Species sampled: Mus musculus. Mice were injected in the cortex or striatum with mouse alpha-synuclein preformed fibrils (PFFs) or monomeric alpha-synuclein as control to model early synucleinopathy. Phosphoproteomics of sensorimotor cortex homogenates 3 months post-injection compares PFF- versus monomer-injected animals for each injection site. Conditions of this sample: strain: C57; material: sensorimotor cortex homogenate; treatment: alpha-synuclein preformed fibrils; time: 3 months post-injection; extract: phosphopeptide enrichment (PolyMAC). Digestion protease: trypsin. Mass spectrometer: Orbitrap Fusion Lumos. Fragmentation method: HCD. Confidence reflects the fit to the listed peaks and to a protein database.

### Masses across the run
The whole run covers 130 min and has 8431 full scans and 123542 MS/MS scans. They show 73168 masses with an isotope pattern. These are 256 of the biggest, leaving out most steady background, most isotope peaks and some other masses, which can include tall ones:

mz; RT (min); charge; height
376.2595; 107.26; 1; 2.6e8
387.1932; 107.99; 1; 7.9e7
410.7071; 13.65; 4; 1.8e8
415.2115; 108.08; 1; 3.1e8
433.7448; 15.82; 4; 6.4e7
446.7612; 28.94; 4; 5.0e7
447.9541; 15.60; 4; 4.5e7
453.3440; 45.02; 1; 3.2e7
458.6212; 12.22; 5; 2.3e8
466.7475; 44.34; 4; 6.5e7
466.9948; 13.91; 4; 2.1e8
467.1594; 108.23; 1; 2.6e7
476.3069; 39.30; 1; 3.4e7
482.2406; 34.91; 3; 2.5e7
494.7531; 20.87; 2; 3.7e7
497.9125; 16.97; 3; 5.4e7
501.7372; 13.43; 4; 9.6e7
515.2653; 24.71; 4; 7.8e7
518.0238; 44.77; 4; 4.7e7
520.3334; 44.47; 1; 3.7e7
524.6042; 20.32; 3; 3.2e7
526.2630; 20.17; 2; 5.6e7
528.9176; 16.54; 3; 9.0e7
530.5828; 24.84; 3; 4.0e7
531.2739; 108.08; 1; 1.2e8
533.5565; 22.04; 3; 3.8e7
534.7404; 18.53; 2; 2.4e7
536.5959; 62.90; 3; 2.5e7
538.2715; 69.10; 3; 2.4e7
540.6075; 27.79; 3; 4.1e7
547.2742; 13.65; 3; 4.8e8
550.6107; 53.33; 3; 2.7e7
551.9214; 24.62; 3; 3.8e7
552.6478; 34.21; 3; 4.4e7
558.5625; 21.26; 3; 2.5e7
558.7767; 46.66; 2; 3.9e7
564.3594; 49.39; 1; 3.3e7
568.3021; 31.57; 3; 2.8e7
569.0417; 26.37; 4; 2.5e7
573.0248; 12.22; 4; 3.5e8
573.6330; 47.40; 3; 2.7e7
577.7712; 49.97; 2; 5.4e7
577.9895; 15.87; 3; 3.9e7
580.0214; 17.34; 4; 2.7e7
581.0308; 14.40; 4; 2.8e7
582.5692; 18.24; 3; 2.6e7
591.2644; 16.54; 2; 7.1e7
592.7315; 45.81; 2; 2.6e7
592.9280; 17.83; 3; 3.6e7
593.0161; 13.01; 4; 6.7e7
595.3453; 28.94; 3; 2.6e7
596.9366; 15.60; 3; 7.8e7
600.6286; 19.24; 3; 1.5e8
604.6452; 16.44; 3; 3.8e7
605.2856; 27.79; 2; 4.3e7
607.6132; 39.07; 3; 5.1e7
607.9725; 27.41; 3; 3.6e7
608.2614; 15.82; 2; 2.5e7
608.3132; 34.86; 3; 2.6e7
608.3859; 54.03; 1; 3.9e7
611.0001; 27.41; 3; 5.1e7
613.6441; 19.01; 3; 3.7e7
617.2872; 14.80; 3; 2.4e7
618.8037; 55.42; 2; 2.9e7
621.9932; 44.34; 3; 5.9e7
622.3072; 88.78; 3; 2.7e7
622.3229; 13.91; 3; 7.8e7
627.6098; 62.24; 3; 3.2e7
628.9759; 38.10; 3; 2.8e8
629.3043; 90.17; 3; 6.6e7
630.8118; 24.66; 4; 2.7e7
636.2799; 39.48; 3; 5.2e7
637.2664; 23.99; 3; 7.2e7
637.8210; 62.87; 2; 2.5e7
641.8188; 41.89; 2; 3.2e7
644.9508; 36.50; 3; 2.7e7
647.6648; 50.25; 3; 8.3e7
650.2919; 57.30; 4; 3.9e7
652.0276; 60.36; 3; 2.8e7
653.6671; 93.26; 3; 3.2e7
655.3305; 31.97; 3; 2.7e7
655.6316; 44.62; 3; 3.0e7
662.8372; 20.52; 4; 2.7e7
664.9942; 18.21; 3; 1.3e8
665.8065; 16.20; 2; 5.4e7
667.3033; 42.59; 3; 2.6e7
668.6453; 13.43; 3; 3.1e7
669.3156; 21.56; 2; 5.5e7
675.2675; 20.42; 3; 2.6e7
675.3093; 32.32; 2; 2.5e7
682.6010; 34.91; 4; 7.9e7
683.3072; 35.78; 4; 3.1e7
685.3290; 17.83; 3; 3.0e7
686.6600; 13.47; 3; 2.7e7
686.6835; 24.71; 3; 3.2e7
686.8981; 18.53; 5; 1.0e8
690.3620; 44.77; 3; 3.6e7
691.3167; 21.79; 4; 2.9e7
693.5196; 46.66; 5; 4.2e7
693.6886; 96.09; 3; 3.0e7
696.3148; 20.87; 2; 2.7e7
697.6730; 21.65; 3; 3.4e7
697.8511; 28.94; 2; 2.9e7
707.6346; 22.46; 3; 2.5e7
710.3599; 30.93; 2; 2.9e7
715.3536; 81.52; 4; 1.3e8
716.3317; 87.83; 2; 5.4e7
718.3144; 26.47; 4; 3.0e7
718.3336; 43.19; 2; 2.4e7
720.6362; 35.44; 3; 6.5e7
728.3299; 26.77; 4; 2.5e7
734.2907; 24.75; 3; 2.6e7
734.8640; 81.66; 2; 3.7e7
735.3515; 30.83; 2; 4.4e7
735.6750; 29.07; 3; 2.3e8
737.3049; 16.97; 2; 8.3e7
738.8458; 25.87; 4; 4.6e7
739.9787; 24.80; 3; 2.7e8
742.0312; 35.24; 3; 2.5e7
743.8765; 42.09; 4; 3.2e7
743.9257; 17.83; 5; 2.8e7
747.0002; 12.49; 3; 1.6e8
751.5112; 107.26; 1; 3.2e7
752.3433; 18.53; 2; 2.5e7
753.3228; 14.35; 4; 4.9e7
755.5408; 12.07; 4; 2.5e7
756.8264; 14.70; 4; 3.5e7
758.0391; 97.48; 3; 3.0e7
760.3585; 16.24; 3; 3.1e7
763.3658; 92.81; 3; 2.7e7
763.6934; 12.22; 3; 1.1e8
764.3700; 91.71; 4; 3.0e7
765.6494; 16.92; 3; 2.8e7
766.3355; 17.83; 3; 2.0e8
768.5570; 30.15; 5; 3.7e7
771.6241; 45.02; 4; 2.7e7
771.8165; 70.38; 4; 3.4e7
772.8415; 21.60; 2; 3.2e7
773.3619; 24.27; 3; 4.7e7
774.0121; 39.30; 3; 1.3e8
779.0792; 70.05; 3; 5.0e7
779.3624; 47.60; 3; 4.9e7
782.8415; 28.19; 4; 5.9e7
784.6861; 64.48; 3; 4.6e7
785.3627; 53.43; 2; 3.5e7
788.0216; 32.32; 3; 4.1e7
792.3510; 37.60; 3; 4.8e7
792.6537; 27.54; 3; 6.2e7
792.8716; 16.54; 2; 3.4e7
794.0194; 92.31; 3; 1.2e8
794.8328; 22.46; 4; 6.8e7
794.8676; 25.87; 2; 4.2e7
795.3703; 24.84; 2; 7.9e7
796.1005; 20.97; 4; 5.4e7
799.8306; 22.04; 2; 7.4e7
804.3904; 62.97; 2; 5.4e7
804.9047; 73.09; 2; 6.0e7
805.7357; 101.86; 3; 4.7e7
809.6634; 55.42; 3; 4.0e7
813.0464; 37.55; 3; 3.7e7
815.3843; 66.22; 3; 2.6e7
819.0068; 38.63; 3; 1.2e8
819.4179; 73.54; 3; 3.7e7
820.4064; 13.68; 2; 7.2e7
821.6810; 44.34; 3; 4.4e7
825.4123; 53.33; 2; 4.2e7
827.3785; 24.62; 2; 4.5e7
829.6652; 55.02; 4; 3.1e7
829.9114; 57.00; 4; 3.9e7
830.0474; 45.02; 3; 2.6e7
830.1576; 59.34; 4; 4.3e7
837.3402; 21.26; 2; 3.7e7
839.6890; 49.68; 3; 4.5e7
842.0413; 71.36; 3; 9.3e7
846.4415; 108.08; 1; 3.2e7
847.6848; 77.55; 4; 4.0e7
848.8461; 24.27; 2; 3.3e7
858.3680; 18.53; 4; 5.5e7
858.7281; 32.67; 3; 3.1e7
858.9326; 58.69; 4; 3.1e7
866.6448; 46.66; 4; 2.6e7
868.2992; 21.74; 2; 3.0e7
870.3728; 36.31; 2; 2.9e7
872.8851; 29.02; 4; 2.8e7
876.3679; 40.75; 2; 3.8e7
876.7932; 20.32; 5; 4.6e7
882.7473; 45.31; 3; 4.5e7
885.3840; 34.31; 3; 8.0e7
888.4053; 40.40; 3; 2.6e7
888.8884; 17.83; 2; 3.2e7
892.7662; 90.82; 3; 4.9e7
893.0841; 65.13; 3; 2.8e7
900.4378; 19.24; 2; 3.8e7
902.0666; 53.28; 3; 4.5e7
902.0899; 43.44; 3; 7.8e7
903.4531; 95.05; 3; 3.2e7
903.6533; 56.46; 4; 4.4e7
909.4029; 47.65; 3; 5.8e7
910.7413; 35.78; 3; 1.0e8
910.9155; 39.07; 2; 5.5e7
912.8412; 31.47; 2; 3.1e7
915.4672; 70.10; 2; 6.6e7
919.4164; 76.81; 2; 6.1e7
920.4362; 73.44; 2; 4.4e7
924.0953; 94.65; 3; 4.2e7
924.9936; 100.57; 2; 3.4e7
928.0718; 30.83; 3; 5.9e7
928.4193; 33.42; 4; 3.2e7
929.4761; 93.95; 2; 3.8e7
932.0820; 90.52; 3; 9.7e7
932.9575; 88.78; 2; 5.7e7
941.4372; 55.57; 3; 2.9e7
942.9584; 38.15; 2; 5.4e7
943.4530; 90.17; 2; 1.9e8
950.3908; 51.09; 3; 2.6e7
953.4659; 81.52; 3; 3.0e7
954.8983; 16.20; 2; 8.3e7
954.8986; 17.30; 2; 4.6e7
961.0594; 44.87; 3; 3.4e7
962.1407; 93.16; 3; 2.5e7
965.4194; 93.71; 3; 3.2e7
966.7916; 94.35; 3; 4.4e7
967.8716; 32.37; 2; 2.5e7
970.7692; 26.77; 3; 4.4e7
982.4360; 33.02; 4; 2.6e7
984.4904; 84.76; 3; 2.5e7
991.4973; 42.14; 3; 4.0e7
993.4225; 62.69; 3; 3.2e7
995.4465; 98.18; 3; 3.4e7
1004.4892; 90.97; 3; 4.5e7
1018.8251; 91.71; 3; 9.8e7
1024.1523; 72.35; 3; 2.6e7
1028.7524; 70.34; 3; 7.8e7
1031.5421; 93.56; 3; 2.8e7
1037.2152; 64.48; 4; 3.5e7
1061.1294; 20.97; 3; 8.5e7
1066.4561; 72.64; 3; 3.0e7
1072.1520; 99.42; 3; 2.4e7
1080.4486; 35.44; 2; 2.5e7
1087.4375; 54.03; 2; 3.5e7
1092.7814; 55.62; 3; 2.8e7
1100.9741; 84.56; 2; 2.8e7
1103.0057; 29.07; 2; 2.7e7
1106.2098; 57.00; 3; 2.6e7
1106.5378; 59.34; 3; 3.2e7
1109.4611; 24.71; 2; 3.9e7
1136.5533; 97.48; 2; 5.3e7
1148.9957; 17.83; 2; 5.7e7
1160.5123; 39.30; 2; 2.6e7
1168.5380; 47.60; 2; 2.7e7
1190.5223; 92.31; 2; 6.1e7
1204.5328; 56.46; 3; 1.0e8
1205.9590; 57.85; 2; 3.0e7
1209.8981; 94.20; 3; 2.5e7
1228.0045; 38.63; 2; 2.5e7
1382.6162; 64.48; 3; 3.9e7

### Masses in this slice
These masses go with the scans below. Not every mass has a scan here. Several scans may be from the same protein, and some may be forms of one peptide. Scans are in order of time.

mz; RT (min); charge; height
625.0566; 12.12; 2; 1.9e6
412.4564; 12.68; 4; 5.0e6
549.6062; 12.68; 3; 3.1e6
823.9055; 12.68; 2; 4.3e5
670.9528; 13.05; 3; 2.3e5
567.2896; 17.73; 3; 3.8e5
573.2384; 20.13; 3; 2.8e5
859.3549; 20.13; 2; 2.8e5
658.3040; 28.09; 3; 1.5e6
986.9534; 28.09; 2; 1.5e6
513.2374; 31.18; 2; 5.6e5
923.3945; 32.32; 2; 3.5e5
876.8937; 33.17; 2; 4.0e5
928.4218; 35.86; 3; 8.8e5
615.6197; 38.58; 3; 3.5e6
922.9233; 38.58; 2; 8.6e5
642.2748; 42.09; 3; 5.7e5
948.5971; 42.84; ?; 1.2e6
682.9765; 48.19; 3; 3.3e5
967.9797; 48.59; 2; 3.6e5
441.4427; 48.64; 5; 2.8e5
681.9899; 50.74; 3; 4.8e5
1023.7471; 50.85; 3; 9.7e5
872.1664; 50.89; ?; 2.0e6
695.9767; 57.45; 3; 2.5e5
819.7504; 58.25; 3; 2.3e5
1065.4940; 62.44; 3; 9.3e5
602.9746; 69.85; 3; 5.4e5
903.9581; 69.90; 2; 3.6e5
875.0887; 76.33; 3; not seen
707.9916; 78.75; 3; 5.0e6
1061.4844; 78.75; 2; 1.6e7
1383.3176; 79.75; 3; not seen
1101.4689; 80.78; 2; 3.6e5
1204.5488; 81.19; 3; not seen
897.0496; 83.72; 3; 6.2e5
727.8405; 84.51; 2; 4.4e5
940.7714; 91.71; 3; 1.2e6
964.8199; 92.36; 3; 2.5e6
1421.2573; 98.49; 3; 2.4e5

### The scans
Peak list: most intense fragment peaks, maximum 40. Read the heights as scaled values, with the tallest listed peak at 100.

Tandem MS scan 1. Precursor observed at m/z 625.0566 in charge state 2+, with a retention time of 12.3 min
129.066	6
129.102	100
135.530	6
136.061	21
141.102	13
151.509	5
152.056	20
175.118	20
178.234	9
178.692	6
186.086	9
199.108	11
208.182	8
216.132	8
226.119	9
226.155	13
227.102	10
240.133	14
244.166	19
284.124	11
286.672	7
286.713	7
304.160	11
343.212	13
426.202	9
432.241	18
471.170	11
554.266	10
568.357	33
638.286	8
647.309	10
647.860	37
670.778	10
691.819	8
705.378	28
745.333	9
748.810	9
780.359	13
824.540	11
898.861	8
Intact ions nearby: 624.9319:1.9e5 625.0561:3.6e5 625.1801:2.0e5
Labelled peaks: -
Putative IDs: not identified

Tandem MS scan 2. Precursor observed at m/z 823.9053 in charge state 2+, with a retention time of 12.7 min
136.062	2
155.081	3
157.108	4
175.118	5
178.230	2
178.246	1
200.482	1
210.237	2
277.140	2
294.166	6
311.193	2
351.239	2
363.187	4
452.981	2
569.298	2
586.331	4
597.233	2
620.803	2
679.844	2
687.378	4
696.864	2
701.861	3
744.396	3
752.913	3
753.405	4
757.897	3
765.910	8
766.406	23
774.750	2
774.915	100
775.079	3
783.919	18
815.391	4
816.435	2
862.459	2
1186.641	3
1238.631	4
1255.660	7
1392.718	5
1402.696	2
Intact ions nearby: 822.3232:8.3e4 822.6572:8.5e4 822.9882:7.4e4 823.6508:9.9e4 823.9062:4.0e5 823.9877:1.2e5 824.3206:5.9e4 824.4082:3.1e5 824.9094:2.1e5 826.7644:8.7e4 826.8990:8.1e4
Labelled peaks: [(175.12, "y1"), (586.33, "y5"), (687.38, "y6"), (1186.64, "y10"), (294.17, "b2"), (157.11, "y1-H2O"), (569.30, "y5-NH3"), (1255.66, "y11-H3PO4"), (1392.72, "y12-H3PO4"), (696.86, "y12-H3PO4^2"), (277.14, "b2-NH3"), (363.19, "b3-H3PO4"), (862.46, "b7-H3PO4"), (774.92, "p-H3PO4^2"), (815.39, "p-NH3^2")]
Putative IDs:
  RHS(ph)IEKETPTNVR: confident, 99%
Protein: Protein spire homolog 1 (Spire1, Q52KF3)

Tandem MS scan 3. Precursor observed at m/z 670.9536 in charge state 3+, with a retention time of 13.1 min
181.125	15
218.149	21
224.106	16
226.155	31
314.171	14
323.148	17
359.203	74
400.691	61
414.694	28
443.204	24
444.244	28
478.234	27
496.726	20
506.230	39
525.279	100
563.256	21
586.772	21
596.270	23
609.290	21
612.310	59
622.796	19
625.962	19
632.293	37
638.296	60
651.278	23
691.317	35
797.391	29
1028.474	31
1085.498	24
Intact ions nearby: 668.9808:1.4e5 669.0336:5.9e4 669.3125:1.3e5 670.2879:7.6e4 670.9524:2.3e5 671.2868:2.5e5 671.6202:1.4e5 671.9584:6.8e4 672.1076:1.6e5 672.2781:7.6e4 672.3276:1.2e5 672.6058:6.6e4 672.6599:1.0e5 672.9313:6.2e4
Labelled peaks: [(359.20, "y3"), (506.23, "b5"), (563.26, "b6"), (691.32, "b7"), (414.69, "b8^2"), (443.20, "b9^2"), (651.28, "b14^2"), (525.28, "y5-H3PO4"), (612.31, "y6-H3PO4"), (797.39, "y8-H3PO4"), (1028.47, "y11-H3PO4"), (1085.50, "y12-H3PO4"), (638.30, "p-H3PO4^3"), (323.15, "int HGQ")]
Putative IDs:
  (pyro)-QSLGHGQHGSGSGQSPS(ph)PSR: probable, 90%
Protein: Hornerin (HRNR, Q86YZ3, Homo sapiens), a common contaminant

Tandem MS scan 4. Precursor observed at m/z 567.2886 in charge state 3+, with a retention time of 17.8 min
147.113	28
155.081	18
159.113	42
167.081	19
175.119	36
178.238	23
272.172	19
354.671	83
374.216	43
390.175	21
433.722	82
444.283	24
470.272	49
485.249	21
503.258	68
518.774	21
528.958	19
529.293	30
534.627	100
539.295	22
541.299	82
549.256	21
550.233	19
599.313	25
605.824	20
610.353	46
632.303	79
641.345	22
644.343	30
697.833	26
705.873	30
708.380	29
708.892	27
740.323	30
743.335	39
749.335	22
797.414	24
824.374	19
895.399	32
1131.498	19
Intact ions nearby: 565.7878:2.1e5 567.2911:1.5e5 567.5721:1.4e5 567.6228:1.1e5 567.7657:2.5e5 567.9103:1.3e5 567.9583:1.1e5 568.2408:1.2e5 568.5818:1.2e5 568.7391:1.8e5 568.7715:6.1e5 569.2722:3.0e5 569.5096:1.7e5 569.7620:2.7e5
Labelled peaks: -
Putative IDs: not identified

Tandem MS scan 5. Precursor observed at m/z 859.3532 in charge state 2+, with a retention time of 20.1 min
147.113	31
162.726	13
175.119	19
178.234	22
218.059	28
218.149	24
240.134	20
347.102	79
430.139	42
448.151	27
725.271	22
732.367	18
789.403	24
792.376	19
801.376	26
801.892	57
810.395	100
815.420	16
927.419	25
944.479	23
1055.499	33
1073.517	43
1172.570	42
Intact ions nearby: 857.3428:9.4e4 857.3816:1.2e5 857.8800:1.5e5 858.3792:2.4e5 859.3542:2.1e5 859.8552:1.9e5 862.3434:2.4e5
Labelled peaks: [(147.11, "y1"), (218.15, "y2"), (218.06, "b2"), (347.10, "b3"), (448.15, "b4"), (1073.52, "y10-H3PO4"), (1172.57, "y11-H3PO4"), (430.14, "b4-H2O")]
Putative IDs:
  C(cam)GETVES(ph)GDEKDLAK: confident, 99%
Protein: Lariat debranching enzyme (Dbr1, Q923B1)

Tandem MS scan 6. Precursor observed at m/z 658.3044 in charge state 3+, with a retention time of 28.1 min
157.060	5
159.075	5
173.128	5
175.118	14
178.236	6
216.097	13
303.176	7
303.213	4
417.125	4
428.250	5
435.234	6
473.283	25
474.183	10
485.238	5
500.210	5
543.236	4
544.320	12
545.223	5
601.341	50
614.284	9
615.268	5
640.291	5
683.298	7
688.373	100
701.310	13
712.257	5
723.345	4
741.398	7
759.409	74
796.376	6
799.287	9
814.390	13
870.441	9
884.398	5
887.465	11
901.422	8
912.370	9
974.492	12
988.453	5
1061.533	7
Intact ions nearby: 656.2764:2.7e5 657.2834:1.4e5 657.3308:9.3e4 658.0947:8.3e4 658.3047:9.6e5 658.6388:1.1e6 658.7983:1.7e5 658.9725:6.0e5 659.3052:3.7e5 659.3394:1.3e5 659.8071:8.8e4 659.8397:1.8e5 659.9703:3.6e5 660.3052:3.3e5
Labelled peaks: [(175.12, "y1"), (303.18, "y2"), (473.28, "y4"), (544.32, "y5"), (601.34, "y6"), (688.37, "y7"), (759.41, "y8"), (887.47, "y9"), (974.49, "y10"), (1061.53, "y11"), (159.08, "b2"), (712.26, "b6"), (799.29, "b7"), (912.37, "b8"), (741.40, "y8-H2O"), (870.44, "y9-NH3"), (435.23, "y9-H2O^2"), (485.24, "b5-H3PO4"), (701.31, "b7-H3PO4"), (814.39, "b8-H3PO4"), (901.42, "b9-H3PO4"), (988.45, "b10-H3PO4"), (216.10, "int SQ")]
Putative IDs:
  SAKS(ph)EESLSSQASGAGLQR: probable, 90%
  S(ph)AKSEESLSSQASGAGLQR: unlikely, 10%
The peaks do not settle the modification site.
Protein: Rho GTPase-activating protein 33 (Arhgap33, Q80YF9)

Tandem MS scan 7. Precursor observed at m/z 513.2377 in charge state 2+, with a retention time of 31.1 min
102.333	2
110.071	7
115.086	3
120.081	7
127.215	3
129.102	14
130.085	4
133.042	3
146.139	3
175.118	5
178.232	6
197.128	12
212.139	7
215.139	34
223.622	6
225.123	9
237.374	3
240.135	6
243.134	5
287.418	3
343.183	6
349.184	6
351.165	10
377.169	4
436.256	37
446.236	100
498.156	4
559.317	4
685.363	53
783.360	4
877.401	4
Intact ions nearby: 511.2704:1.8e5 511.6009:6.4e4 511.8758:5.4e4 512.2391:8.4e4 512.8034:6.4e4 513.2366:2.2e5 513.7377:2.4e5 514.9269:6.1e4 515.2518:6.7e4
Labelled peaks: [(175.12, "y1"), (349.18, "y3"), (446.24, "y4"), (223.62, "y4^2"), (559.32, "y5"), (243.13, "b2"), (685.36, "y7-H3PO4"), (343.18, "y7-H3PO4^2"), (225.12, "b2-H2O"), (215.14, "a2")]
Putative IDs:
  ELGS(ph)LPSSR: probable, 95%
Protein: Cullin-9 (Cul9, Q80TT8)

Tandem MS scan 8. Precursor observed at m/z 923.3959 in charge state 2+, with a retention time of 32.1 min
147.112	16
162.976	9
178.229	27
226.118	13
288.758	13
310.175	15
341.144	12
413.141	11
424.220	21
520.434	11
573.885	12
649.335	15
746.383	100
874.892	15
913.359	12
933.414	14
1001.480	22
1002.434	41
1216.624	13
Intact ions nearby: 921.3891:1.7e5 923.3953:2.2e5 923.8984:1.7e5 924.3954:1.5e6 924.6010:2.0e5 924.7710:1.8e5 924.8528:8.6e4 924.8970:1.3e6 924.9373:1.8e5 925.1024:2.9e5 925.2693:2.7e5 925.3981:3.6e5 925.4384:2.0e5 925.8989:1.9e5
Labelled peaks: [(147.11, "y1"), (310.18, "y2"), (424.22, "y3"), (649.34, "y5"), (746.38, "y6"), (933.41, "b9"), (1001.48, "y8-H3PO4"), (1216.62, "y10-H3PO4"), (1002.43, "b10-H3PO4"), (226.12, "int PQ")]
Putative IDs:
  GSSDNASKWS(ph)PPQNYK: confident, 99%
Protein: Abscission/NoCut checkpoint regulator (Zfyve19, Q9DAZ9)

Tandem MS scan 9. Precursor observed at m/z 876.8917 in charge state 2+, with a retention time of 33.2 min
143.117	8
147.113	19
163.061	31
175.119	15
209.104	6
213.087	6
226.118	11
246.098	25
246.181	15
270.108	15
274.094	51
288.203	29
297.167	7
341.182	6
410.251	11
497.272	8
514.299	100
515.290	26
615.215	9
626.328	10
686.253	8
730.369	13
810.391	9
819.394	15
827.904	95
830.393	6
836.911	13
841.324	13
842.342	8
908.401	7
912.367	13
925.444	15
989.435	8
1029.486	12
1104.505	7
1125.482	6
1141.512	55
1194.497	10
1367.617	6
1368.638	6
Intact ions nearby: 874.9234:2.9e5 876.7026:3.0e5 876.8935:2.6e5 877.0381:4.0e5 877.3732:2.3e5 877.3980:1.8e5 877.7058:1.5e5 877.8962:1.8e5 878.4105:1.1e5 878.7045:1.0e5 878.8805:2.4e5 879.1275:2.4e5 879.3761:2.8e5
Labelled peaks: [(175.12, "y1"), (288.20, "y2"), (514.30, "y4"), (730.37, "y6"), (1029.49, "y9"), (497.27, "y4-NH3"), (297.17, "b3-H3PO4"), (410.25, "b4-H3PO4"), (626.33, "b6-H3PO4"), (925.44, "b9-H3PO4"), (1141.51, "b11-H3PO4"), (1367.62, "b13-H3PO4"), (827.90, "p-H3PO4^2"), (213.09, "int DP")]
Putative IDs:
  RAS(ph)ISEPSDTDPELR: likely, 80%
  RASIS(ph)EPSDTDPELR: unlikely, 15%
The peaks do not settle the modification site.
Protein: Serine/threonine-protein kinase 11-interacting protein (Stk11ip, Q3TAA7)

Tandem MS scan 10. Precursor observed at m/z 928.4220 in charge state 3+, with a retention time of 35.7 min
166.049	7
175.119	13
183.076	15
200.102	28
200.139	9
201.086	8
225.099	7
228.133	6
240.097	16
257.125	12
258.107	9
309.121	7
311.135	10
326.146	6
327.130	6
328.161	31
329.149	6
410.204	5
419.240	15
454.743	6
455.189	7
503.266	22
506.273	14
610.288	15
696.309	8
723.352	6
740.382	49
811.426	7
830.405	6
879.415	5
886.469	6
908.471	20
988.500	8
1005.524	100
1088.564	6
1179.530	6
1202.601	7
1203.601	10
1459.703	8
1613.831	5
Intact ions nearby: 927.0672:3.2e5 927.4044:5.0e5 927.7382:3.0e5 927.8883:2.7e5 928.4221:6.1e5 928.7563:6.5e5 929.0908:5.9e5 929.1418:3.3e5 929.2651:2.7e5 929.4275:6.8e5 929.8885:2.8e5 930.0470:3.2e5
Labelled peaks: [(175.12, "y1"), (419.24, "y3"), (506.27, "y4"), (740.38, "y6"), (811.43, "y7"), (908.47, "y8"), (454.74, "y8^2"), (1005.52, "y9"), (503.27, "y9^2"), (200.10, "b2"), (328.16, "b3"), (723.35, "y6-NH3"), (988.50, "y9-NH3"), (1088.56, "y10-H3PO4"), (1202.60, "y12-H3PO4"), (1459.70, "y14-H3PO4"), (183.08, "b2-NH3"), (311.14, "b3-NH3"), (410.20, "b4-NH3"), (610.29, "b6-NH3"), (200.14, "int QV-CO"), (201.09, "int AE"), (225.10, "int HS"), (228.13, "int QV"), (240.10, "int EQ-H2O"), (257.13, "int QQ"), (258.11, "int EQ"), (1203.60, "y12-H3PO4 13C")]
Putative IDs:
  AQQVAEQQSQQEQGGT(ph)PPAPHSPFR: confident, 98%
Protein: Rho GTPase-activating protein 33 (Arhgap33, Q80YF9)

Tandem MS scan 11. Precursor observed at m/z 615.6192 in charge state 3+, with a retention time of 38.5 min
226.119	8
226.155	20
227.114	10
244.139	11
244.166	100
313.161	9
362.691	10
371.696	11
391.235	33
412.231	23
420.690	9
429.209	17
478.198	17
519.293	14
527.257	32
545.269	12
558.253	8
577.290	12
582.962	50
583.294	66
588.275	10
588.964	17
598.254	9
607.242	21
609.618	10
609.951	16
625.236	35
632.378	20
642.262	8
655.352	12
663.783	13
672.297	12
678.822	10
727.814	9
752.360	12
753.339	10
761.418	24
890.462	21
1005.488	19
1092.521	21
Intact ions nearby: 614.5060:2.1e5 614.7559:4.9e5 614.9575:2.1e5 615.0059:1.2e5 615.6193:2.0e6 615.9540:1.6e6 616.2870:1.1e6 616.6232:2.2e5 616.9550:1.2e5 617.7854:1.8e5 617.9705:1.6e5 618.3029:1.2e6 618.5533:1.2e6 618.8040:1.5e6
Labelled peaks: [(244.17, "y2"), (391.24, "y3"), (519.29, "y4"), (632.38, "y5"), (761.42, "y6"), (890.46, "y7"), (1005.49, "y8"), (1092.52, "y9"), (244.14, "b2"), (625.24, "b5"), (420.69, "b7^2"), (478.20, "b8^2"), (607.24, "b10^2"), (663.78, "b11^2"), (727.81, "b12^2"), (226.16, "y2-H2O"), (227.11, "b2-NH3"), (313.16, "b3-H3PO4"), (412.23, "b4-H3PO4"), (527.26, "b5-H3PO4"), (655.35, "b6-H3PO4"), (371.70, "b7-H3PO4^2"), (429.21, "b8-H3PO4^2"), (558.25, "b10-H3PO4^2"), (678.82, "b12-H3PO4^2"), (752.36, "b13-H3PO4^2"), (582.96, "p-H3PO4^3"), (609.62, "p-H2O^3"), (609.95, "p-NH3^3"), (583.29, "p-H3PO4^3 13C")]
Putative IDs:
  SRS(ph)VDKSDEELQFPK: probable, 95%
Protein: Protein spire homolog 1 (Spire1, Q52KF3)

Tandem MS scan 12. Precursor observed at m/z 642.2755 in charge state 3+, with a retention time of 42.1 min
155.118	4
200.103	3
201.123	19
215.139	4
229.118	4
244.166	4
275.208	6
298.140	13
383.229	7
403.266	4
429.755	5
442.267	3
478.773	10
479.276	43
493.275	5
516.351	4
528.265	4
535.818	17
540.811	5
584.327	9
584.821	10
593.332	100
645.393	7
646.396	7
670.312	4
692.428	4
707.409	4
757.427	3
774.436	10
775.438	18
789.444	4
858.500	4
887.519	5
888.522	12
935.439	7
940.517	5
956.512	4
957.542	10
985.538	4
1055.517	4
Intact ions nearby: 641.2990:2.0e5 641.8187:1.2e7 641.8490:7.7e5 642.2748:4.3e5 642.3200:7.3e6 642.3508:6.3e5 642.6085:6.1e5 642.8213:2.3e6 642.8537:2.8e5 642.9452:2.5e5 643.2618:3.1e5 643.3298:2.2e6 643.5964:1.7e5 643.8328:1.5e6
Labelled peaks: [(244.17, "y2")]
Putative IDs:
  S(ph)RSVDKS(ph)DEELQFPK: unlikely, 35%
  S(ph)RS(ph)VDKSDEELQFPK: unlikely, 15%
  SRS(ph)VDKS(ph)DEELQFPK: unlikely, 10%
The peaks do not settle the modification site.
Protein: Protein spire homolog 1 (Spire1, Q52KF3), if the peptide is right

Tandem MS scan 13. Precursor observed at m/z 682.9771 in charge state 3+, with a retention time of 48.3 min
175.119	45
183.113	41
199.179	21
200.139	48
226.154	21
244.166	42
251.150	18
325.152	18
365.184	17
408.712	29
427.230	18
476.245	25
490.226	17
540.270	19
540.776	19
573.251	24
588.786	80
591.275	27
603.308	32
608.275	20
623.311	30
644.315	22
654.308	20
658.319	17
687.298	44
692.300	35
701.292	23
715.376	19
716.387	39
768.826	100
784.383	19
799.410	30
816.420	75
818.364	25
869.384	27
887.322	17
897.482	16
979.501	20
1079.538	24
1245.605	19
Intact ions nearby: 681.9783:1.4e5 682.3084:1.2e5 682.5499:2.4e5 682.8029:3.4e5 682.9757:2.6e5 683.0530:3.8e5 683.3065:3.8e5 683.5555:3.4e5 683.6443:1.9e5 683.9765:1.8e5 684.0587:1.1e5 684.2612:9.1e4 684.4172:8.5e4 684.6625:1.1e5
Labelled peaks: [(175.12, "y1"), (490.23, "y4"), (603.31, "y5"), (716.39, "y6"), (427.23, "y7^2"), (1079.54, "y9"), (540.27, "y9^2"), (1245.61, "y11-H3PO4"), (623.31, "y11-H3PO4^2"), (325.15, "b3-NH3"), (687.30, "b7-NH3"), (200.14, "a2"), (540.78, "y9^2 13C")]
Putative IDs:
  QVNSTSSPS(ph)PEHLLAEDR: probable, 90%
Protein: Uracil phosphoribosyltransferase homolog (Uprt, B1AVZ0)

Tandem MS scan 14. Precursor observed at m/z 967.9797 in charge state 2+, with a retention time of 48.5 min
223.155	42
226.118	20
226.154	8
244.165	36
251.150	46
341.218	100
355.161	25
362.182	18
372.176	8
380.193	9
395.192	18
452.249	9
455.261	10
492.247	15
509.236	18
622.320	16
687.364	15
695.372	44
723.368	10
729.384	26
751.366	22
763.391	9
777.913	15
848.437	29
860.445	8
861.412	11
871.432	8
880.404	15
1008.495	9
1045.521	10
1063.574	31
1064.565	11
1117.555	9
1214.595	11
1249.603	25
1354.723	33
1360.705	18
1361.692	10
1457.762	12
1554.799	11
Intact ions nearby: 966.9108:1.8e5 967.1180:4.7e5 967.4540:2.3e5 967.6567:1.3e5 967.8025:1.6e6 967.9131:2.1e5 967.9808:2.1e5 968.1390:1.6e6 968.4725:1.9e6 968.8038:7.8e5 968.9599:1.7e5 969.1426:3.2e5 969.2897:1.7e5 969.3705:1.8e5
Labelled peaks: [(492.25, "y4"), (1360.71, "y12"), (1249.60, "b10")]
Putative IDs:
  EC(cam)REPLVDLHPPTTDR: unlikely, 30%
  IIQQSNSM(ox)RRSVSC(cam)PR: unlikely, 5%
More than one peptide fits the precursor and some of the fragments.
Protein: Dystonin (Dst, A0A1D5RLZ3), if the peptide is right

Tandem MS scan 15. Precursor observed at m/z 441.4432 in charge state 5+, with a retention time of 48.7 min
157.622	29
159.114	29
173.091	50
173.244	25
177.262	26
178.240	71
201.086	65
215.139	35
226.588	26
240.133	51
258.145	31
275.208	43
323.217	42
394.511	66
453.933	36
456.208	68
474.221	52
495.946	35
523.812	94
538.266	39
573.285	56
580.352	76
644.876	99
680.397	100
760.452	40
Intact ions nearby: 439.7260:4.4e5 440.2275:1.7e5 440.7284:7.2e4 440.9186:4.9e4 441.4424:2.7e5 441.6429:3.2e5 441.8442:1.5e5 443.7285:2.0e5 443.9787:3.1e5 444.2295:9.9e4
Labelled peaks: -
Putative IDs: no peptide assigned

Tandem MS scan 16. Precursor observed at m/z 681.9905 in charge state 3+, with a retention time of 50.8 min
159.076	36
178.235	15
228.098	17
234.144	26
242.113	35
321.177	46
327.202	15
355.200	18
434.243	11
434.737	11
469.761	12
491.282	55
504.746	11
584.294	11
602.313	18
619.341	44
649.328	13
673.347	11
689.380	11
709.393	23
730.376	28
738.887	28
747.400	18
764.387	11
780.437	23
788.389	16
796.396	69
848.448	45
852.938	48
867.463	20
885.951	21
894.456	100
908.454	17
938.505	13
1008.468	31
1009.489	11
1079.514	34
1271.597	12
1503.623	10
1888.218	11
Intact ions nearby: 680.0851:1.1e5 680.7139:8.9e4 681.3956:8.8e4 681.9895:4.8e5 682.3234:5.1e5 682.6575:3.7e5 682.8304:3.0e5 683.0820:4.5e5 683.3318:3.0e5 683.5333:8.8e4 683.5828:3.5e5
Labelled peaks: [(234.14, "y2"), (321.18, "y3"), (491.28, "y5"), (619.34, "y6"), (747.40, "y7"), (848.45, "y8"), (504.75, "y9^2"), (1079.51, "y10"), (738.89, "y13^2"), (796.40, "y14^2"), (852.94, "y15^2"), (159.08, "b2"), (602.31, "y6-NH3"), (730.38, "y7-NH3"), (894.46, "y16-H3PO4^2"), (242.11, "b3-H3PO4"), (355.20, "b4-H3PO4"), (867.46, "b8-H3PO4"), (938.51, "b9-H3PO4"), (469.76, "b9-H3PO4^2"), (649.33, "p-H3PO4^3")]
Putative IDs:
  SAT(ph)LDRIQAC(cam)TQQGLSSK: confident, 98%
Protein: Protein furry homolog (Fry, E9Q8I9)

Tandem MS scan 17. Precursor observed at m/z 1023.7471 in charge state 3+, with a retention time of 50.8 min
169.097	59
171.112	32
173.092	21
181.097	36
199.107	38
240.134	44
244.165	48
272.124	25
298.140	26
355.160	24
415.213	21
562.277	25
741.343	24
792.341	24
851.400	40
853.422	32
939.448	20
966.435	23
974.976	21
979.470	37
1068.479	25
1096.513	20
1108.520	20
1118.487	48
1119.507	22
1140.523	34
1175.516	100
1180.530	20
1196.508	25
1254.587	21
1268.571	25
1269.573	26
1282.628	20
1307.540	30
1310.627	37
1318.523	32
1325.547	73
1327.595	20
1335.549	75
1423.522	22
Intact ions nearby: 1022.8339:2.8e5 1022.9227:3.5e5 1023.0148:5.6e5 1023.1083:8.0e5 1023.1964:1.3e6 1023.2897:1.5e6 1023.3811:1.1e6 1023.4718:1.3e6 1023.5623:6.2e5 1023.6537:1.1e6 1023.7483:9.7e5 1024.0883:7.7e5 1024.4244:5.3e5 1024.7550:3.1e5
Labelled peaks: [(415.21, "y3"), (562.28, "y4"), (792.34, "y6"), (1118.49, "y9"), (1175.52, "y10"), (1335.55, "y11"), (1423.52, "b12"), (1318.52, "y11-NH3"), (169.10, "b3-H2O^2"), (851.40, "b8-H3PO4"), (966.44, "b9-H3PO4"), (1196.51, "b11-H3PO4"), (1325.55, "b12-H3PO4"), (171.11, "int PT-CO"), (181.10, "int PT-H2O"), (199.11, "int PT")]
Putative IDs:
  KPENPS(ph)ESDTEEPTIC(cam)GPTQDDFHMK: possible, 40%
  KPENPSES(ph)DTEEPTIC(cam)GPTQDDFHMK: unlikely, 35%
  KPENPSESDT(ph)EEPTIC(cam)GPTQDDFHMK: unlikely, 10%
The peaks do not settle the modification site.
Protein: Protein SAAL1 (Saal1, Q9D2C2)

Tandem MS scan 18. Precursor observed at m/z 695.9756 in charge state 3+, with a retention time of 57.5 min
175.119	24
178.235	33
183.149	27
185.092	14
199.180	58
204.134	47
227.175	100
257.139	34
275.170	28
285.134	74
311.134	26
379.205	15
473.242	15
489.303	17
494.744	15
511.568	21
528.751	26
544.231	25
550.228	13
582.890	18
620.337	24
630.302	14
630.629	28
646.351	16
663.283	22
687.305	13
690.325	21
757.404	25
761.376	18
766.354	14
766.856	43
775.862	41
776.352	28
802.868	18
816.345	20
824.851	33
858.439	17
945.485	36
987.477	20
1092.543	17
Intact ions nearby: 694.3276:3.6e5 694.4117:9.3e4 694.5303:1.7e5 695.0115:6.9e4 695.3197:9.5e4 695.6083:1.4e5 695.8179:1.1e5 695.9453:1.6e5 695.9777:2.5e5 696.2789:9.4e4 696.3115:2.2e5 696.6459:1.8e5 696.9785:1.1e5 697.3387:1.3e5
Labelled peaks: [(175.12, "y1"), (646.35, "y5"), (761.38, "y6"), (987.48, "y8"), (582.89, "y15^3"), (227.18, "b2"), (528.75, "y9-H3PO4^2"), (824.85, "y15-H3PO4^2"), (199.18, "a2")]
Putative IDs:
  LLLPGSS(ph)PSS(ph)PEDEVKDR: possible, 50%
  LLLPGSSPS(ph)S(ph)PEDEVKDR: unlikely, 20%
  LLLPGS(ph)SPSS(ph)PEDEVKDR: unlikely, 15%
The peaks do not settle the modification site.
Protein: Protein furry homolog (Fry, E9Q8I9)

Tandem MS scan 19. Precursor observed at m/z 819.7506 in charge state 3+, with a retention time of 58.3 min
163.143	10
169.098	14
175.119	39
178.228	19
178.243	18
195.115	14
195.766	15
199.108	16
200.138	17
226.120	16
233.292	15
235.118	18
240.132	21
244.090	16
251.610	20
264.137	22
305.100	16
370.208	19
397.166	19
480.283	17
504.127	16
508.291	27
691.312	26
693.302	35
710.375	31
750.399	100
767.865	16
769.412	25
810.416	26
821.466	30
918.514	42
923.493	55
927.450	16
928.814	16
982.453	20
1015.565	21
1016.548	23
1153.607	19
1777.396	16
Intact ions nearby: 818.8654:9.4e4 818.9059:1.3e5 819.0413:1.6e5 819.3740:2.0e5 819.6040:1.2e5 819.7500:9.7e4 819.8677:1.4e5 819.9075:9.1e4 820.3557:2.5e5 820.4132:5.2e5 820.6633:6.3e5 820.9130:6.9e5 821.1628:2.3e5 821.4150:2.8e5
Labelled peaks: [(175.12, "y1"), (821.47, "y7"), (918.51, "y8"), (1015.57, "y9"), (508.29, "y9^2"), (767.87, "y14^2"), (810.42, "b9"), (923.49, "b10")]
Putative IDs:
  ASGSHGSLLLPPASS(ph)PPPPQVPQR: likely, 70%
  ASGSHGSLLLPPAS(ph)SPPPPQVPQR: unlikely, 20%
The peaks do not settle the modification site.
Protein: Potassium/sodium hyperpolarization-activated cyclic nucleotide-gated channel 4 (Hcn4, O70507)

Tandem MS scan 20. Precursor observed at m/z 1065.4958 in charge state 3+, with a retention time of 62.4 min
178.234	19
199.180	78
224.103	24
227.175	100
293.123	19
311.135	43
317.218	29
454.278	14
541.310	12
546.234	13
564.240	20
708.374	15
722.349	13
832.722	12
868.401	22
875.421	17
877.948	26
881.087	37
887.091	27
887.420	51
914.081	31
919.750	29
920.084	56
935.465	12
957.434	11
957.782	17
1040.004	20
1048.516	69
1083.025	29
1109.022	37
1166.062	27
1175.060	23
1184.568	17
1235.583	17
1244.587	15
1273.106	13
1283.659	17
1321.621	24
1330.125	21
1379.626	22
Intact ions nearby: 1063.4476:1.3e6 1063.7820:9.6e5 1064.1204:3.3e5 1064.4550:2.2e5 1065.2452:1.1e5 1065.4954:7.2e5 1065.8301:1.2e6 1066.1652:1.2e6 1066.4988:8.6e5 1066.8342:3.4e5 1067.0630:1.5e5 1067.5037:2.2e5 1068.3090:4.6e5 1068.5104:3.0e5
Labelled peaks: [(317.22, "y3"), (454.28, "y4"), (541.31, "y5"), (1283.66, "y12"), (877.95, "y16^2"), (935.47, "y17^2"), (1048.52, "y19^2"), (227.18, "b2"), (1040.00, "y19-NH3^2"), (1083.03, "y20-H3PO4^2"), (1175.06, "y22-H3PO4^2"), (199.18, "a2")]
Putative IDs:
  LLLPGSS(ph)PSS(ph)PEDEVKDREGEVTASHGLK: likely, 70%
  LLLPGS(ph)SPSS(ph)PEDEVKDREGEVTASHGLK: unlikely, 15%
The peaks do not settle the modification site.
Protein: Protein furry homolog (Fry, E9Q8I9)

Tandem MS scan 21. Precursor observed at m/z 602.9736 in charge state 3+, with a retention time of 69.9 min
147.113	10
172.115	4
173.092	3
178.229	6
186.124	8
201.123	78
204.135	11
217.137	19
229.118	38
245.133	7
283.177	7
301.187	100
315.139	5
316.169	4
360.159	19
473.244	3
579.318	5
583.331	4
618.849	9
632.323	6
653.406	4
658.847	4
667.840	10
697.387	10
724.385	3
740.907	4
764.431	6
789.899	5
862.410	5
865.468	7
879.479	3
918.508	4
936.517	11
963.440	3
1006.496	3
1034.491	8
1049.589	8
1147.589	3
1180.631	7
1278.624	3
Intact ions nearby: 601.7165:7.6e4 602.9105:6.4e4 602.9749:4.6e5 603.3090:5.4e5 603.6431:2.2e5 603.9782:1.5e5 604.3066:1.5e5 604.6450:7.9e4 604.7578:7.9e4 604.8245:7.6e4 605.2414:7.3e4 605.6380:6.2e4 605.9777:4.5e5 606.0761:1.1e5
Labelled peaks: [(147.11, "y1"), (204.14, "y2"), (301.19, "y3"), (697.39, "y7"), (632.32, "y12^2"), (667.84, "y13^2"), (724.39, "y14^2"), (789.90, "y15^2"), (229.12, "b2"), (360.16, "b3"), (473.24, "b4"), (186.12, "y2-H2O"), (283.18, "y3-H2O"), (583.33, "y12-H3PO4^2"), (618.85, "y13-H3PO4^2"), (740.91, "y15-H3PO4^2"), (201.12, "a2"), (173.09, "int AT"), (217.14, "int IM-CO"), (245.13, "int IM"), (316.17, "int MLA")]
Putative IDs:
  DIMLATGKLS(ph)PDAIPGK: probable, 95%
Protein: Fatty acid synthase (Fasn, P19096)

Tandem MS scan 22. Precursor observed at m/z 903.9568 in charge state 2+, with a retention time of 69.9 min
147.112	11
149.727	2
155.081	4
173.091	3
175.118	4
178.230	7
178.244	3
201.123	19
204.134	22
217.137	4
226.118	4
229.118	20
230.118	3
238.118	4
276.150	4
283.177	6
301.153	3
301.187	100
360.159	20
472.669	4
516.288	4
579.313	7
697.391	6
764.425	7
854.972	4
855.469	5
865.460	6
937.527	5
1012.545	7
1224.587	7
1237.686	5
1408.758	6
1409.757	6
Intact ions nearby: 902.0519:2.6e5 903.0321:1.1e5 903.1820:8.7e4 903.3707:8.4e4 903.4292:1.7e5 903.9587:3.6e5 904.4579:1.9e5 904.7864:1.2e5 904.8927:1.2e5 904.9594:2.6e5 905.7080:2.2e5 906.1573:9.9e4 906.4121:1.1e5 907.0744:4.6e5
Same neutral mass as scan 21, in a different charge state and at about the same time. Recurring here: that scan's b2, b3, y1, y2, y3 and y7.
Labelled peaks: [(147.11, "y1"), (204.13, "y2"), (301.19, "y3"), (697.39, "y7"), (229.12, "b2"), (360.16, "b3"), (283.18, "y3-H2O"), (1012.55, "b10-H3PO4"), (1408.76, "b14-H3PO4"), (201.12, "a2"), (854.97, "p-H3PO4^2"), (155.08, "int PG"), (173.09, "int AT"), (855.47, "p-H3PO4^2 13C"), (1409.76, "b14-H3PO4 13C")]
Putative IDs:
  DIMLATGKLS(ph)PDAIPGK: probable, 85%
Protein: Fatty acid synthase (Fasn, P19096)

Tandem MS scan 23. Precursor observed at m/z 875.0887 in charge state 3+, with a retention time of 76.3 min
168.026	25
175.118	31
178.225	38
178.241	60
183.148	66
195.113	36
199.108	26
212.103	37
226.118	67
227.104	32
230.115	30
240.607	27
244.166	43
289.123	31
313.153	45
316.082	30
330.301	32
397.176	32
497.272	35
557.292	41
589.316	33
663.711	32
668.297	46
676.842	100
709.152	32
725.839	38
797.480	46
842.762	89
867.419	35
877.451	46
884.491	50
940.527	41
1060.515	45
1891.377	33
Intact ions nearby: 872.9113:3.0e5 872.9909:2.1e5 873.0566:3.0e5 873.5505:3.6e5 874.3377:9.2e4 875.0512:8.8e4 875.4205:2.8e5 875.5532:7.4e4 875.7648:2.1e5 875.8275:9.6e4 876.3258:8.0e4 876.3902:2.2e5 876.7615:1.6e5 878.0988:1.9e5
Labelled peaks: [(244.17, "y2"), (557.29, "y5"), (1060.52, "y10"), (797.48, "b7"), (884.49, "b8"), (725.84, "b12^2"), (676.84, "b12-H3PO4^2")]
Putative IDs:
  LVRPLSMSHS(ph)FDLSDVTTPESPK: likely, 75%
  LVRPLSMS(ph)HSFDLSDVTTPESPK: unlikely, 10%
The peaks do not settle the modification site.
Protein: Protein spire homolog 1 (Spire1, Q52KF3)

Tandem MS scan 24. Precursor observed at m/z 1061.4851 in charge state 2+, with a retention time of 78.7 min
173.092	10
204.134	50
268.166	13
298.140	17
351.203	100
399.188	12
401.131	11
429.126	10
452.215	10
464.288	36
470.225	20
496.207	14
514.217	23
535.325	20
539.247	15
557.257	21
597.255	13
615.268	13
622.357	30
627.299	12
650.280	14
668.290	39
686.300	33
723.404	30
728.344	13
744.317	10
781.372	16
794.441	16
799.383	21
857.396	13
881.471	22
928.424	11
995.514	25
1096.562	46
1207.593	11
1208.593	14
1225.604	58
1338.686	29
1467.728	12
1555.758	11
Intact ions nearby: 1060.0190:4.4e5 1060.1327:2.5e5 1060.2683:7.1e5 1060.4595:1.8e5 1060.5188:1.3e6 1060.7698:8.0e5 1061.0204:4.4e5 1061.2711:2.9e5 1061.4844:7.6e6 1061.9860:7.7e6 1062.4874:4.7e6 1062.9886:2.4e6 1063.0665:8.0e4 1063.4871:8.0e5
Labelled peaks: [(204.13, "y2"), (351.20, "y3"), (464.29, "y4"), (535.33, "y5"), (622.36, "y6"), (723.40, "y7"), (794.44, "y8"), (881.47, "y9"), (995.51, "y10"), (1096.56, "y11"), (1225.60, "y12"), (1338.69, "y13"), (1467.73, "y14"), (173.09, "b2"), (1207.59, "y12-H2O"), (268.17, "b3-H2O"), (470.23, "b5-H3PO4"), (557.26, "b6-H3PO4"), (686.30, "b7-H3PO4"), (799.38, "b8-H3PO4"), (928.42, "b9-H3PO4"), (1208.59, "y12-H2O 13C")]
Putative IDs:
  ATLS(ph)DSEIETNSATSAIFGK: probable, 85%
  ATLSDS(ph)EIETNSATSAIFGK: unlikely, 10%
The peaks do not settle the modification site.
Protein: MAP kinase-activating death domain protein (Madd, Q80U28)

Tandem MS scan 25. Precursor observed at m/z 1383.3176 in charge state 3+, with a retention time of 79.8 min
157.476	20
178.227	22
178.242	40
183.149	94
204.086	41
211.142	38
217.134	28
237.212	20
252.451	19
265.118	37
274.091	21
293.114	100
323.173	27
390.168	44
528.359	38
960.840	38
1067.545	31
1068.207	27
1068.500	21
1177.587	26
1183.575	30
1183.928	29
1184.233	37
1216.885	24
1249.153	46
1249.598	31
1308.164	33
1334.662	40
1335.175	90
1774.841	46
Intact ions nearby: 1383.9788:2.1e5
Labelled peaks: [(528.36, "y4"), (1774.84, "y32^2"), (293.11, "b2"), (390.17, "b3"), (265.12, "a2")]
Putative IDs:
  YEPIPFSASMNESTPTGITDHIAQGPEPNLEES(ph)PKRK: unlikely, 20%
  YEPIPFSASMNES(ph)TPTGITDHIAQGPEPNLEESPKRK: unlikely, 15%
  YEPIPFSAS(ph)MNESTPTGITDHIAQGPEPNLEESPKRK: unlikely, 10%
  YEPIPFS(ph)ASMNESTPTGITDHIAQGPEPNLEESPKRK: unlikely, 5%
The peaks do not settle the modification site.
Protein: OCIA domain-containing protein 1 (Ociad1, Q9CRD0), if the peptide is right

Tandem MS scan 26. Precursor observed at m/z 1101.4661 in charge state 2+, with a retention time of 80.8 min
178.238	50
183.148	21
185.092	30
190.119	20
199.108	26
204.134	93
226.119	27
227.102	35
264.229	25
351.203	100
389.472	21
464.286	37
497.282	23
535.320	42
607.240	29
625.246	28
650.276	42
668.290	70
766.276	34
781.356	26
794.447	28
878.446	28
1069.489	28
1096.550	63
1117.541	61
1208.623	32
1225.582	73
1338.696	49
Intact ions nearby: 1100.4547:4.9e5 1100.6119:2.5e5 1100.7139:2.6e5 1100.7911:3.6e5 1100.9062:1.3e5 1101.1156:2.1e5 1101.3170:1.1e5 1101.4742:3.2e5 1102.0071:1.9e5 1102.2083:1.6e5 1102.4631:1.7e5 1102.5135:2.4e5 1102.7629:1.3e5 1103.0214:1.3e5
Labelled peaks: [(204.13, "y2"), (351.20, "y3"), (464.29, "y4"), (535.32, "y5"), (794.45, "y8"), (1096.55, "y11"), (1225.58, "y12"), (1338.70, "y13"), (766.28, "b7-H3PO4")]
Putative IDs:
  AT(ph)LS(ph)DSEIETNSATSAIFGK: unlikely, 35%
  ATLS(ph)DS(ph)EIETNSATSAIFGK: unlikely, 35%
  AT(ph)LSDS(ph)EIETNSATSAIFGK: unlikely, 15%
The peaks do not settle the modification site.
Protein: MAP kinase-activating death domain protein (Madd, Q80U28)

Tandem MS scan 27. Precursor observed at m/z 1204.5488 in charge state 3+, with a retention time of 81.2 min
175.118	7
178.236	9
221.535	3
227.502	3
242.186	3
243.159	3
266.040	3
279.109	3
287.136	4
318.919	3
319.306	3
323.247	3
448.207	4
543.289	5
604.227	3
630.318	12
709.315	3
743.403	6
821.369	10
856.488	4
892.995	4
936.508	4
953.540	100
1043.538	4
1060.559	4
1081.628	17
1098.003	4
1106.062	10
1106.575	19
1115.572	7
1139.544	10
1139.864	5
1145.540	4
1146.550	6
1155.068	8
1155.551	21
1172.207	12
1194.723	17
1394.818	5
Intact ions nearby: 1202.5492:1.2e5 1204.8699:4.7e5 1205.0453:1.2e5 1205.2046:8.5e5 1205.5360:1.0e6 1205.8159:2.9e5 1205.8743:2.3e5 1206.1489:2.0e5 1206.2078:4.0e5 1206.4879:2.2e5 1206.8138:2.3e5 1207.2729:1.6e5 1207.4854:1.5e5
Labelled peaks: [(175.12, "y1"), (543.29, "y5"), (630.32, "y6"), (743.40, "y7"), (856.49, "y8"), (953.54, "y9"), (1081.63, "y10"), (1194.72, "y11"), (1394.82, "y13"), (893.00, "y17^2"), (287.14, "y2-NH3"), (936.51, "y9-NH3"), (242.19, "int LK")]
Putative IDs:
  IS(ph)ENYSDKS(ph)DVENADESSSSILKPLISPAAER: unlikely, 15%
  IS(ph)ENYS(ph)DKSDVENADESSSSILKPLISPAAER: unlikely, 10%
  ISENYS(ph)DKS(ph)DVENADESSSSILKPLISPAAER: unlikely, 10%
  IS(ph)ENY(ph)SDKSDVENADESSSSILKPLISPAAER: unlikely, 5%
The peaks do not settle the modification site.
Protein: Electrogenic sodium bicarbonate cotransporter 1 (Slc4a4, O88343), if the peptide is right

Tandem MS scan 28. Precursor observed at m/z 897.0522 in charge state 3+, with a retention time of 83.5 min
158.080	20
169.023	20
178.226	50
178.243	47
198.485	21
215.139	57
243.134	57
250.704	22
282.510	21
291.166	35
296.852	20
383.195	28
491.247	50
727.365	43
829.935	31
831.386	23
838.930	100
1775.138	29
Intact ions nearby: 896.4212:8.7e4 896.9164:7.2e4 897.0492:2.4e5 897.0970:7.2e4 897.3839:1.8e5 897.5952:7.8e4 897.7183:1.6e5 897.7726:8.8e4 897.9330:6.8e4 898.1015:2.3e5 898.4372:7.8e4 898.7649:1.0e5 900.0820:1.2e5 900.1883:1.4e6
Labelled peaks: [(291.17, "y3"), (491.25, "y5"), (727.37, "y7"), (838.93, "y16^2"), (243.13, "b2"), (829.94, "y16-H2O^2"), (383.20, "b4-H3PO4"), (215.14, "a2")]
Putative IDs:
  LEAS(ph)YSDS(ph)PPGEEDLLVHVAEGSK: possible, 40%
  LEASYS(ph)DS(ph)PPGEEDLLVHVAEGSK: unlikely, 25%
  LEAS(ph)YS(ph)DSPPGEEDLLVHVAEGSK: unlikely, 10%
  LEASY(ph)SDS(ph)PPGEEDLLVHVAEGSK: unlikely, 10%
The peaks do not settle the modification site.
Protein: Autophagy-related protein 9A (Atg9a, Q68FE2)

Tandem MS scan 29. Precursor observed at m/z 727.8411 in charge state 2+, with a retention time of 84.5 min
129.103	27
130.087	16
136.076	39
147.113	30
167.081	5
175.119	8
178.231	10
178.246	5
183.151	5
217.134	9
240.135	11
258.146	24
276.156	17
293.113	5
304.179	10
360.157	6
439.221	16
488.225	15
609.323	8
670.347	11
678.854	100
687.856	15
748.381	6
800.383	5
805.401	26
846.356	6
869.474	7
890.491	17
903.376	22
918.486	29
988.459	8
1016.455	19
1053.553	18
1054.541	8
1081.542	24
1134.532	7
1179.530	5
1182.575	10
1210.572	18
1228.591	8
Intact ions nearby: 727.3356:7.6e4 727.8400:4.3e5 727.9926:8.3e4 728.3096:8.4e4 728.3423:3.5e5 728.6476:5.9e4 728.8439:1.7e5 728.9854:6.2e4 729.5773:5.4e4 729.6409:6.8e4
Labelled peaks: [(147.11, "y1"), (276.16, "y2"), (439.22, "y3"), (609.32, "y5"), (869.47, "y7"), (304.18, "b2"), (846.36, "b6"), (903.38, "b7"), (1016.46, "b8"), (1179.53, "b9"), (129.10, "y1-H2O"), (130.09, "y1-NH3"), (258.15, "y2-H2O"), (488.23, "b4-H3PO4"), (748.38, "b6-H3PO4"), (805.40, "b7-H3PO4"), (918.49, "b8-H3PO4"), (1081.54, "b9-H3PO4"), (1210.57, "b10-H3PO4"), (678.85, "p-H3PO4^2"), (293.11, "int YE"), (136.08, "imm. Y")]
Putative IDs:
  RFS(ph)DFLGLYEK: confident, 99%
Protein: Sorting nexin-1 (Snx1, Q9WV80)

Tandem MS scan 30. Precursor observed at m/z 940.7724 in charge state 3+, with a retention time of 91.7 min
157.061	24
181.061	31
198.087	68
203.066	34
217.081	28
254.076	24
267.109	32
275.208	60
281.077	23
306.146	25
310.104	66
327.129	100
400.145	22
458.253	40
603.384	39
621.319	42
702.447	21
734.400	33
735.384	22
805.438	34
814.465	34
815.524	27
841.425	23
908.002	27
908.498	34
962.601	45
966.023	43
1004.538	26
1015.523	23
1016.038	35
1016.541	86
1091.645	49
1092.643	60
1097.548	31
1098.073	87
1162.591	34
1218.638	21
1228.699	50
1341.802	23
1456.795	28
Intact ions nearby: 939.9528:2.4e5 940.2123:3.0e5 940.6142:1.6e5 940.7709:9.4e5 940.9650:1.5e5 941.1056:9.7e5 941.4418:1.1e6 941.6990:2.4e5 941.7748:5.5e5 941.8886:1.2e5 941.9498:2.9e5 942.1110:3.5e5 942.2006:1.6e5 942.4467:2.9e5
Labelled peaks: [(275.21, "y2"), (603.38, "y5"), (702.45, "y6"), (815.52, "y7"), (962.60, "y8"), (1091.65, "y9"), (1228.70, "y10"), (1341.80, "y11"), (1456.80, "y12"), (908.00, "y16^2"), (1016.04, "y18^2"), (203.07, "b2"), (805.44, "y14-NH3^2"), (400.15, "b4-H3PO4"), (908.50, "y16^2 13C"), (1092.64, "y9 13C")]
Putative IDs:
  DSS(ph)QEYTDSTGIDLHEFLVNTLKK: likely, 75%
  DSSQEY(ph)TDSTGIDLHEFLVNTLKK: unlikely, 20%
  DS(ph)SQEYTDSTGIDLHEFLVNTLKK: unlikely, 5%
The peaks do not settle the modification site.
Protein: R3H domain-containing protein 2 (R3hdm2, Q80TM6)

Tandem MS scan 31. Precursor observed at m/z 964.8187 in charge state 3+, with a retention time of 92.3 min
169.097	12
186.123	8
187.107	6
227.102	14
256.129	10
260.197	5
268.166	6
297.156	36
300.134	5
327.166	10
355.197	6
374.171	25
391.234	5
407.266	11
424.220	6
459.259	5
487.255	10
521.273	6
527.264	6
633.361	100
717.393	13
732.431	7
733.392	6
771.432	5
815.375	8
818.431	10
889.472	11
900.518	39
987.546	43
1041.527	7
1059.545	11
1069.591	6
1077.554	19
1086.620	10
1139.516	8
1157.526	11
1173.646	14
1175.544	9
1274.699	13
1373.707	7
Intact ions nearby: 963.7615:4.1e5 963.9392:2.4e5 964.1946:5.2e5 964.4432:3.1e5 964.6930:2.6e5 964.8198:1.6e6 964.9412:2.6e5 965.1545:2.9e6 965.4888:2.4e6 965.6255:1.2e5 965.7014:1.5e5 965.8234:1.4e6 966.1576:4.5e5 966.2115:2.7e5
Labelled peaks: [(260.20, "y2"), (407.27, "y3"), (633.36, "y5"), (732.43, "y6"), (900.52, "y8"), (987.55, "y9"), (1086.62, "y10"), (1173.65, "y11"), (1274.70, "y12"), (187.11, "b2"), (815.38, "b8"), (1175.54, "b12"), (1069.59, "y10-NH3"), (169.10, "b2-H2O"), (327.17, "b4-H3PO4"), (424.22, "b5-H3PO4"), (521.27, "b6-H3PO4"), (717.39, "b8-H3PO4"), (818.43, "b9-H3PO4"), (889.47, "b10-H3PO4"), (1077.55, "b12-H3PO4"), (1157.53, "b12-H2O"), (1373.71, "b15-H3PO4"), (227.10, "int PE"), (256.13, "int SPA"), (268.17, "int PAV"), (297.16, "int PAQ"), (355.20, "int VSPA"), (374.17, "int PEF"), (391.23, "int PPPV"), (487.26, "int PEFL")]
Putative IDs:
  VSAS(ph)PPPVTASTPAQFTSVSPAVPEFLK: probable, 85%
  VS(ph)ASPPPVTASTPAQFTSVSPAVPEFLK: unlikely, 10%
The peaks do not settle the modification site.
Protein: Myocardin-related transcription factor B (Mrtfb, P59759)

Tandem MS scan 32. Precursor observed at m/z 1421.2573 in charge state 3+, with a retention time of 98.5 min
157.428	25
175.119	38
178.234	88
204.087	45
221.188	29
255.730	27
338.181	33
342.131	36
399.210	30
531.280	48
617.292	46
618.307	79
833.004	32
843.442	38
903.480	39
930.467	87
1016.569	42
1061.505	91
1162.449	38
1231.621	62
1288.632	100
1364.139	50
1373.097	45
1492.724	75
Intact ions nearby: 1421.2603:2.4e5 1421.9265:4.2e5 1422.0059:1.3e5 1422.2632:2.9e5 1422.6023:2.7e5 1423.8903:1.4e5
Labelled peaks: -
Putative IDs: no reliable match

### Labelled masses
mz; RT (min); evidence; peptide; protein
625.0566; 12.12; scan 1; not assigned; -
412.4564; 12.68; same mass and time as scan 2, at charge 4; RHS(ph)IEKETPTNVR; Spire1
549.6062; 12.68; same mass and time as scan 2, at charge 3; RHS(ph)IEKETPTNVR; Spire1
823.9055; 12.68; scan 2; RHS(ph)IEKETPTNVR; Spire1
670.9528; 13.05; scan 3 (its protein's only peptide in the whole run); (pyro)-QSLGHGQHGSGSGQSPS(ph)PSR; HRNR of Homo sapiens, a contaminant (rests on one peptide)
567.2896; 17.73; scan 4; not assigned; -
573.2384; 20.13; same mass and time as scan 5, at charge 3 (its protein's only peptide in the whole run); C(cam)GETVES(ph)GDEKDLAK; Dbr1 (rests on one peptide)
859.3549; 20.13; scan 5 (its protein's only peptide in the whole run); C(cam)GETVES(ph)GDEKDLAK; Dbr1 (rests on one peptide)
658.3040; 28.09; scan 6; SAKS(ph)EESLSSQASGAGLQR (site uncertain); Arhgap33
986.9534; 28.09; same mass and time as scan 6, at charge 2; SAKS(ph)EESLSSQASGAGLQR (site uncertain); Arhgap33
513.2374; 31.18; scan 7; ELGS(ph)LPSSR; Cul9
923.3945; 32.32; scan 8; GSSDNASKWS(ph)PPQNYK; Zfyve19
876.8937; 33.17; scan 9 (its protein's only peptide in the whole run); RAS(ph)ISEPSDTDPELR (site uncertain); Stk11ip (rests on one peptide)
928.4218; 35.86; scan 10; AQQVAEQQSQQEQGGT(ph)PPAPHSPFR; Arhgap33
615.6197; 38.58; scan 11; SRS(ph)VDKSDEELQFPK; Spire1
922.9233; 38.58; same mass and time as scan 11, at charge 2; SRS(ph)VDKSDEELQFPK; Spire1
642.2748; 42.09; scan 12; S(ph)RSVDKS(ph)DEELQFPK (only a guess); Spire1, if the peptide is right
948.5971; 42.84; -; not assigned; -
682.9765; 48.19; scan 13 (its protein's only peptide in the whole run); QVNSTSSPS(ph)PEHLLAEDR; Uprt (rests on one peptide)
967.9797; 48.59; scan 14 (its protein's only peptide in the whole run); EC(cam)REPLVDLHPPTTDR (only a guess); Dst, if the peptide is right (rests on one peptide)
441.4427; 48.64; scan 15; not assigned; -
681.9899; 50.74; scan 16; SAT(ph)LDRIQAC(cam)TQQGLSSK; Fry
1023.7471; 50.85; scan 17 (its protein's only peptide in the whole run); KPENPS(ph)ESDTEEPTIC(cam)GPTQDDFHMK (site uncertain); Saal1 (rests on one peptide)
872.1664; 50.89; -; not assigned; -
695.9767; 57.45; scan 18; LLLPGSS(ph)PSS(ph)PEDEVKDR (site uncertain); Fry
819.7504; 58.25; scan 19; ASGSHGSLLLPPASS(ph)PPPPQVPQR (site uncertain); Hcn4
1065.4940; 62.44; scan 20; LLLPGSS(ph)PSS(ph)PEDEVKDREGEVTASHGLK (site uncertain); Fry
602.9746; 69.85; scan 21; DIMLATGKLS(ph)PDAIPGK; Fasn
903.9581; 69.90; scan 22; DIMLATGKLS(ph)PDAIPGK; Fasn
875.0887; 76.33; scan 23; LVRPLSMSHS(ph)FDLSDVTTPESPK (site uncertain); Spire1
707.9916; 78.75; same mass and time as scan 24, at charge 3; ATLS(ph)DSEIETNSATSAIFGK (site uncertain); Madd
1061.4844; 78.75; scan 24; ATLS(ph)DSEIETNSATSAIFGK (site uncertain); Madd
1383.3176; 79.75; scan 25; YEPIPFSASMNESTPTGITDHIAQGPEPNLEES(ph)PKRK (only a guess); Ociad1, if the peptide is right
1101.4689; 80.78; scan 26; AT(ph)LS(ph)DSEIETNSATSAIFGK (site uncertain); Madd
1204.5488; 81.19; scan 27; IS(ph)ENYSDKS(ph)DVENADESSSSILKPLISPAAER (only a guess); Slc4a4, if the peptide is right
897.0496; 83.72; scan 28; LEAS(ph)YSDS(ph)PPGEEDLLVHVAEGSK (site uncertain); Atg9a
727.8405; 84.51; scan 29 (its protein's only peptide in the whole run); RFS(ph)DFLGLYEK; Snx1 (rests on one peptide)
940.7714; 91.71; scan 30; DSS(ph)QEYTDSTGIDLHEFLVNTLKK (site uncertain); R3hdm2
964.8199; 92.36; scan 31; VSAS(ph)PPPVTASTPAQFTSVSPAVPEFLK (site uncertain); Mrtfb
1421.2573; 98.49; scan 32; not assigned; -

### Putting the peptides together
- Scans 2, 11 and 23: 3 peptides of Protein spire homolog 1 (Spire1, Q52KF3). These scans cover residues 238-260, 363-375 and 518-532 of its 598 residues. Scan 12 may belong here too.
- Scans 6 and 10: 2 peptides of Rho GTPase-activating protein 33 (Arhgap33, Q80YF9). These scans cover residues 657-675 and 928-952 of its 1305 residues.
- Scans 16, 18 and 20: 3 peptides of Protein furry homolog (Fry, E9Q8I9). These scans cover residues 1374-1402 and 2008-2025 of its 3020 residues.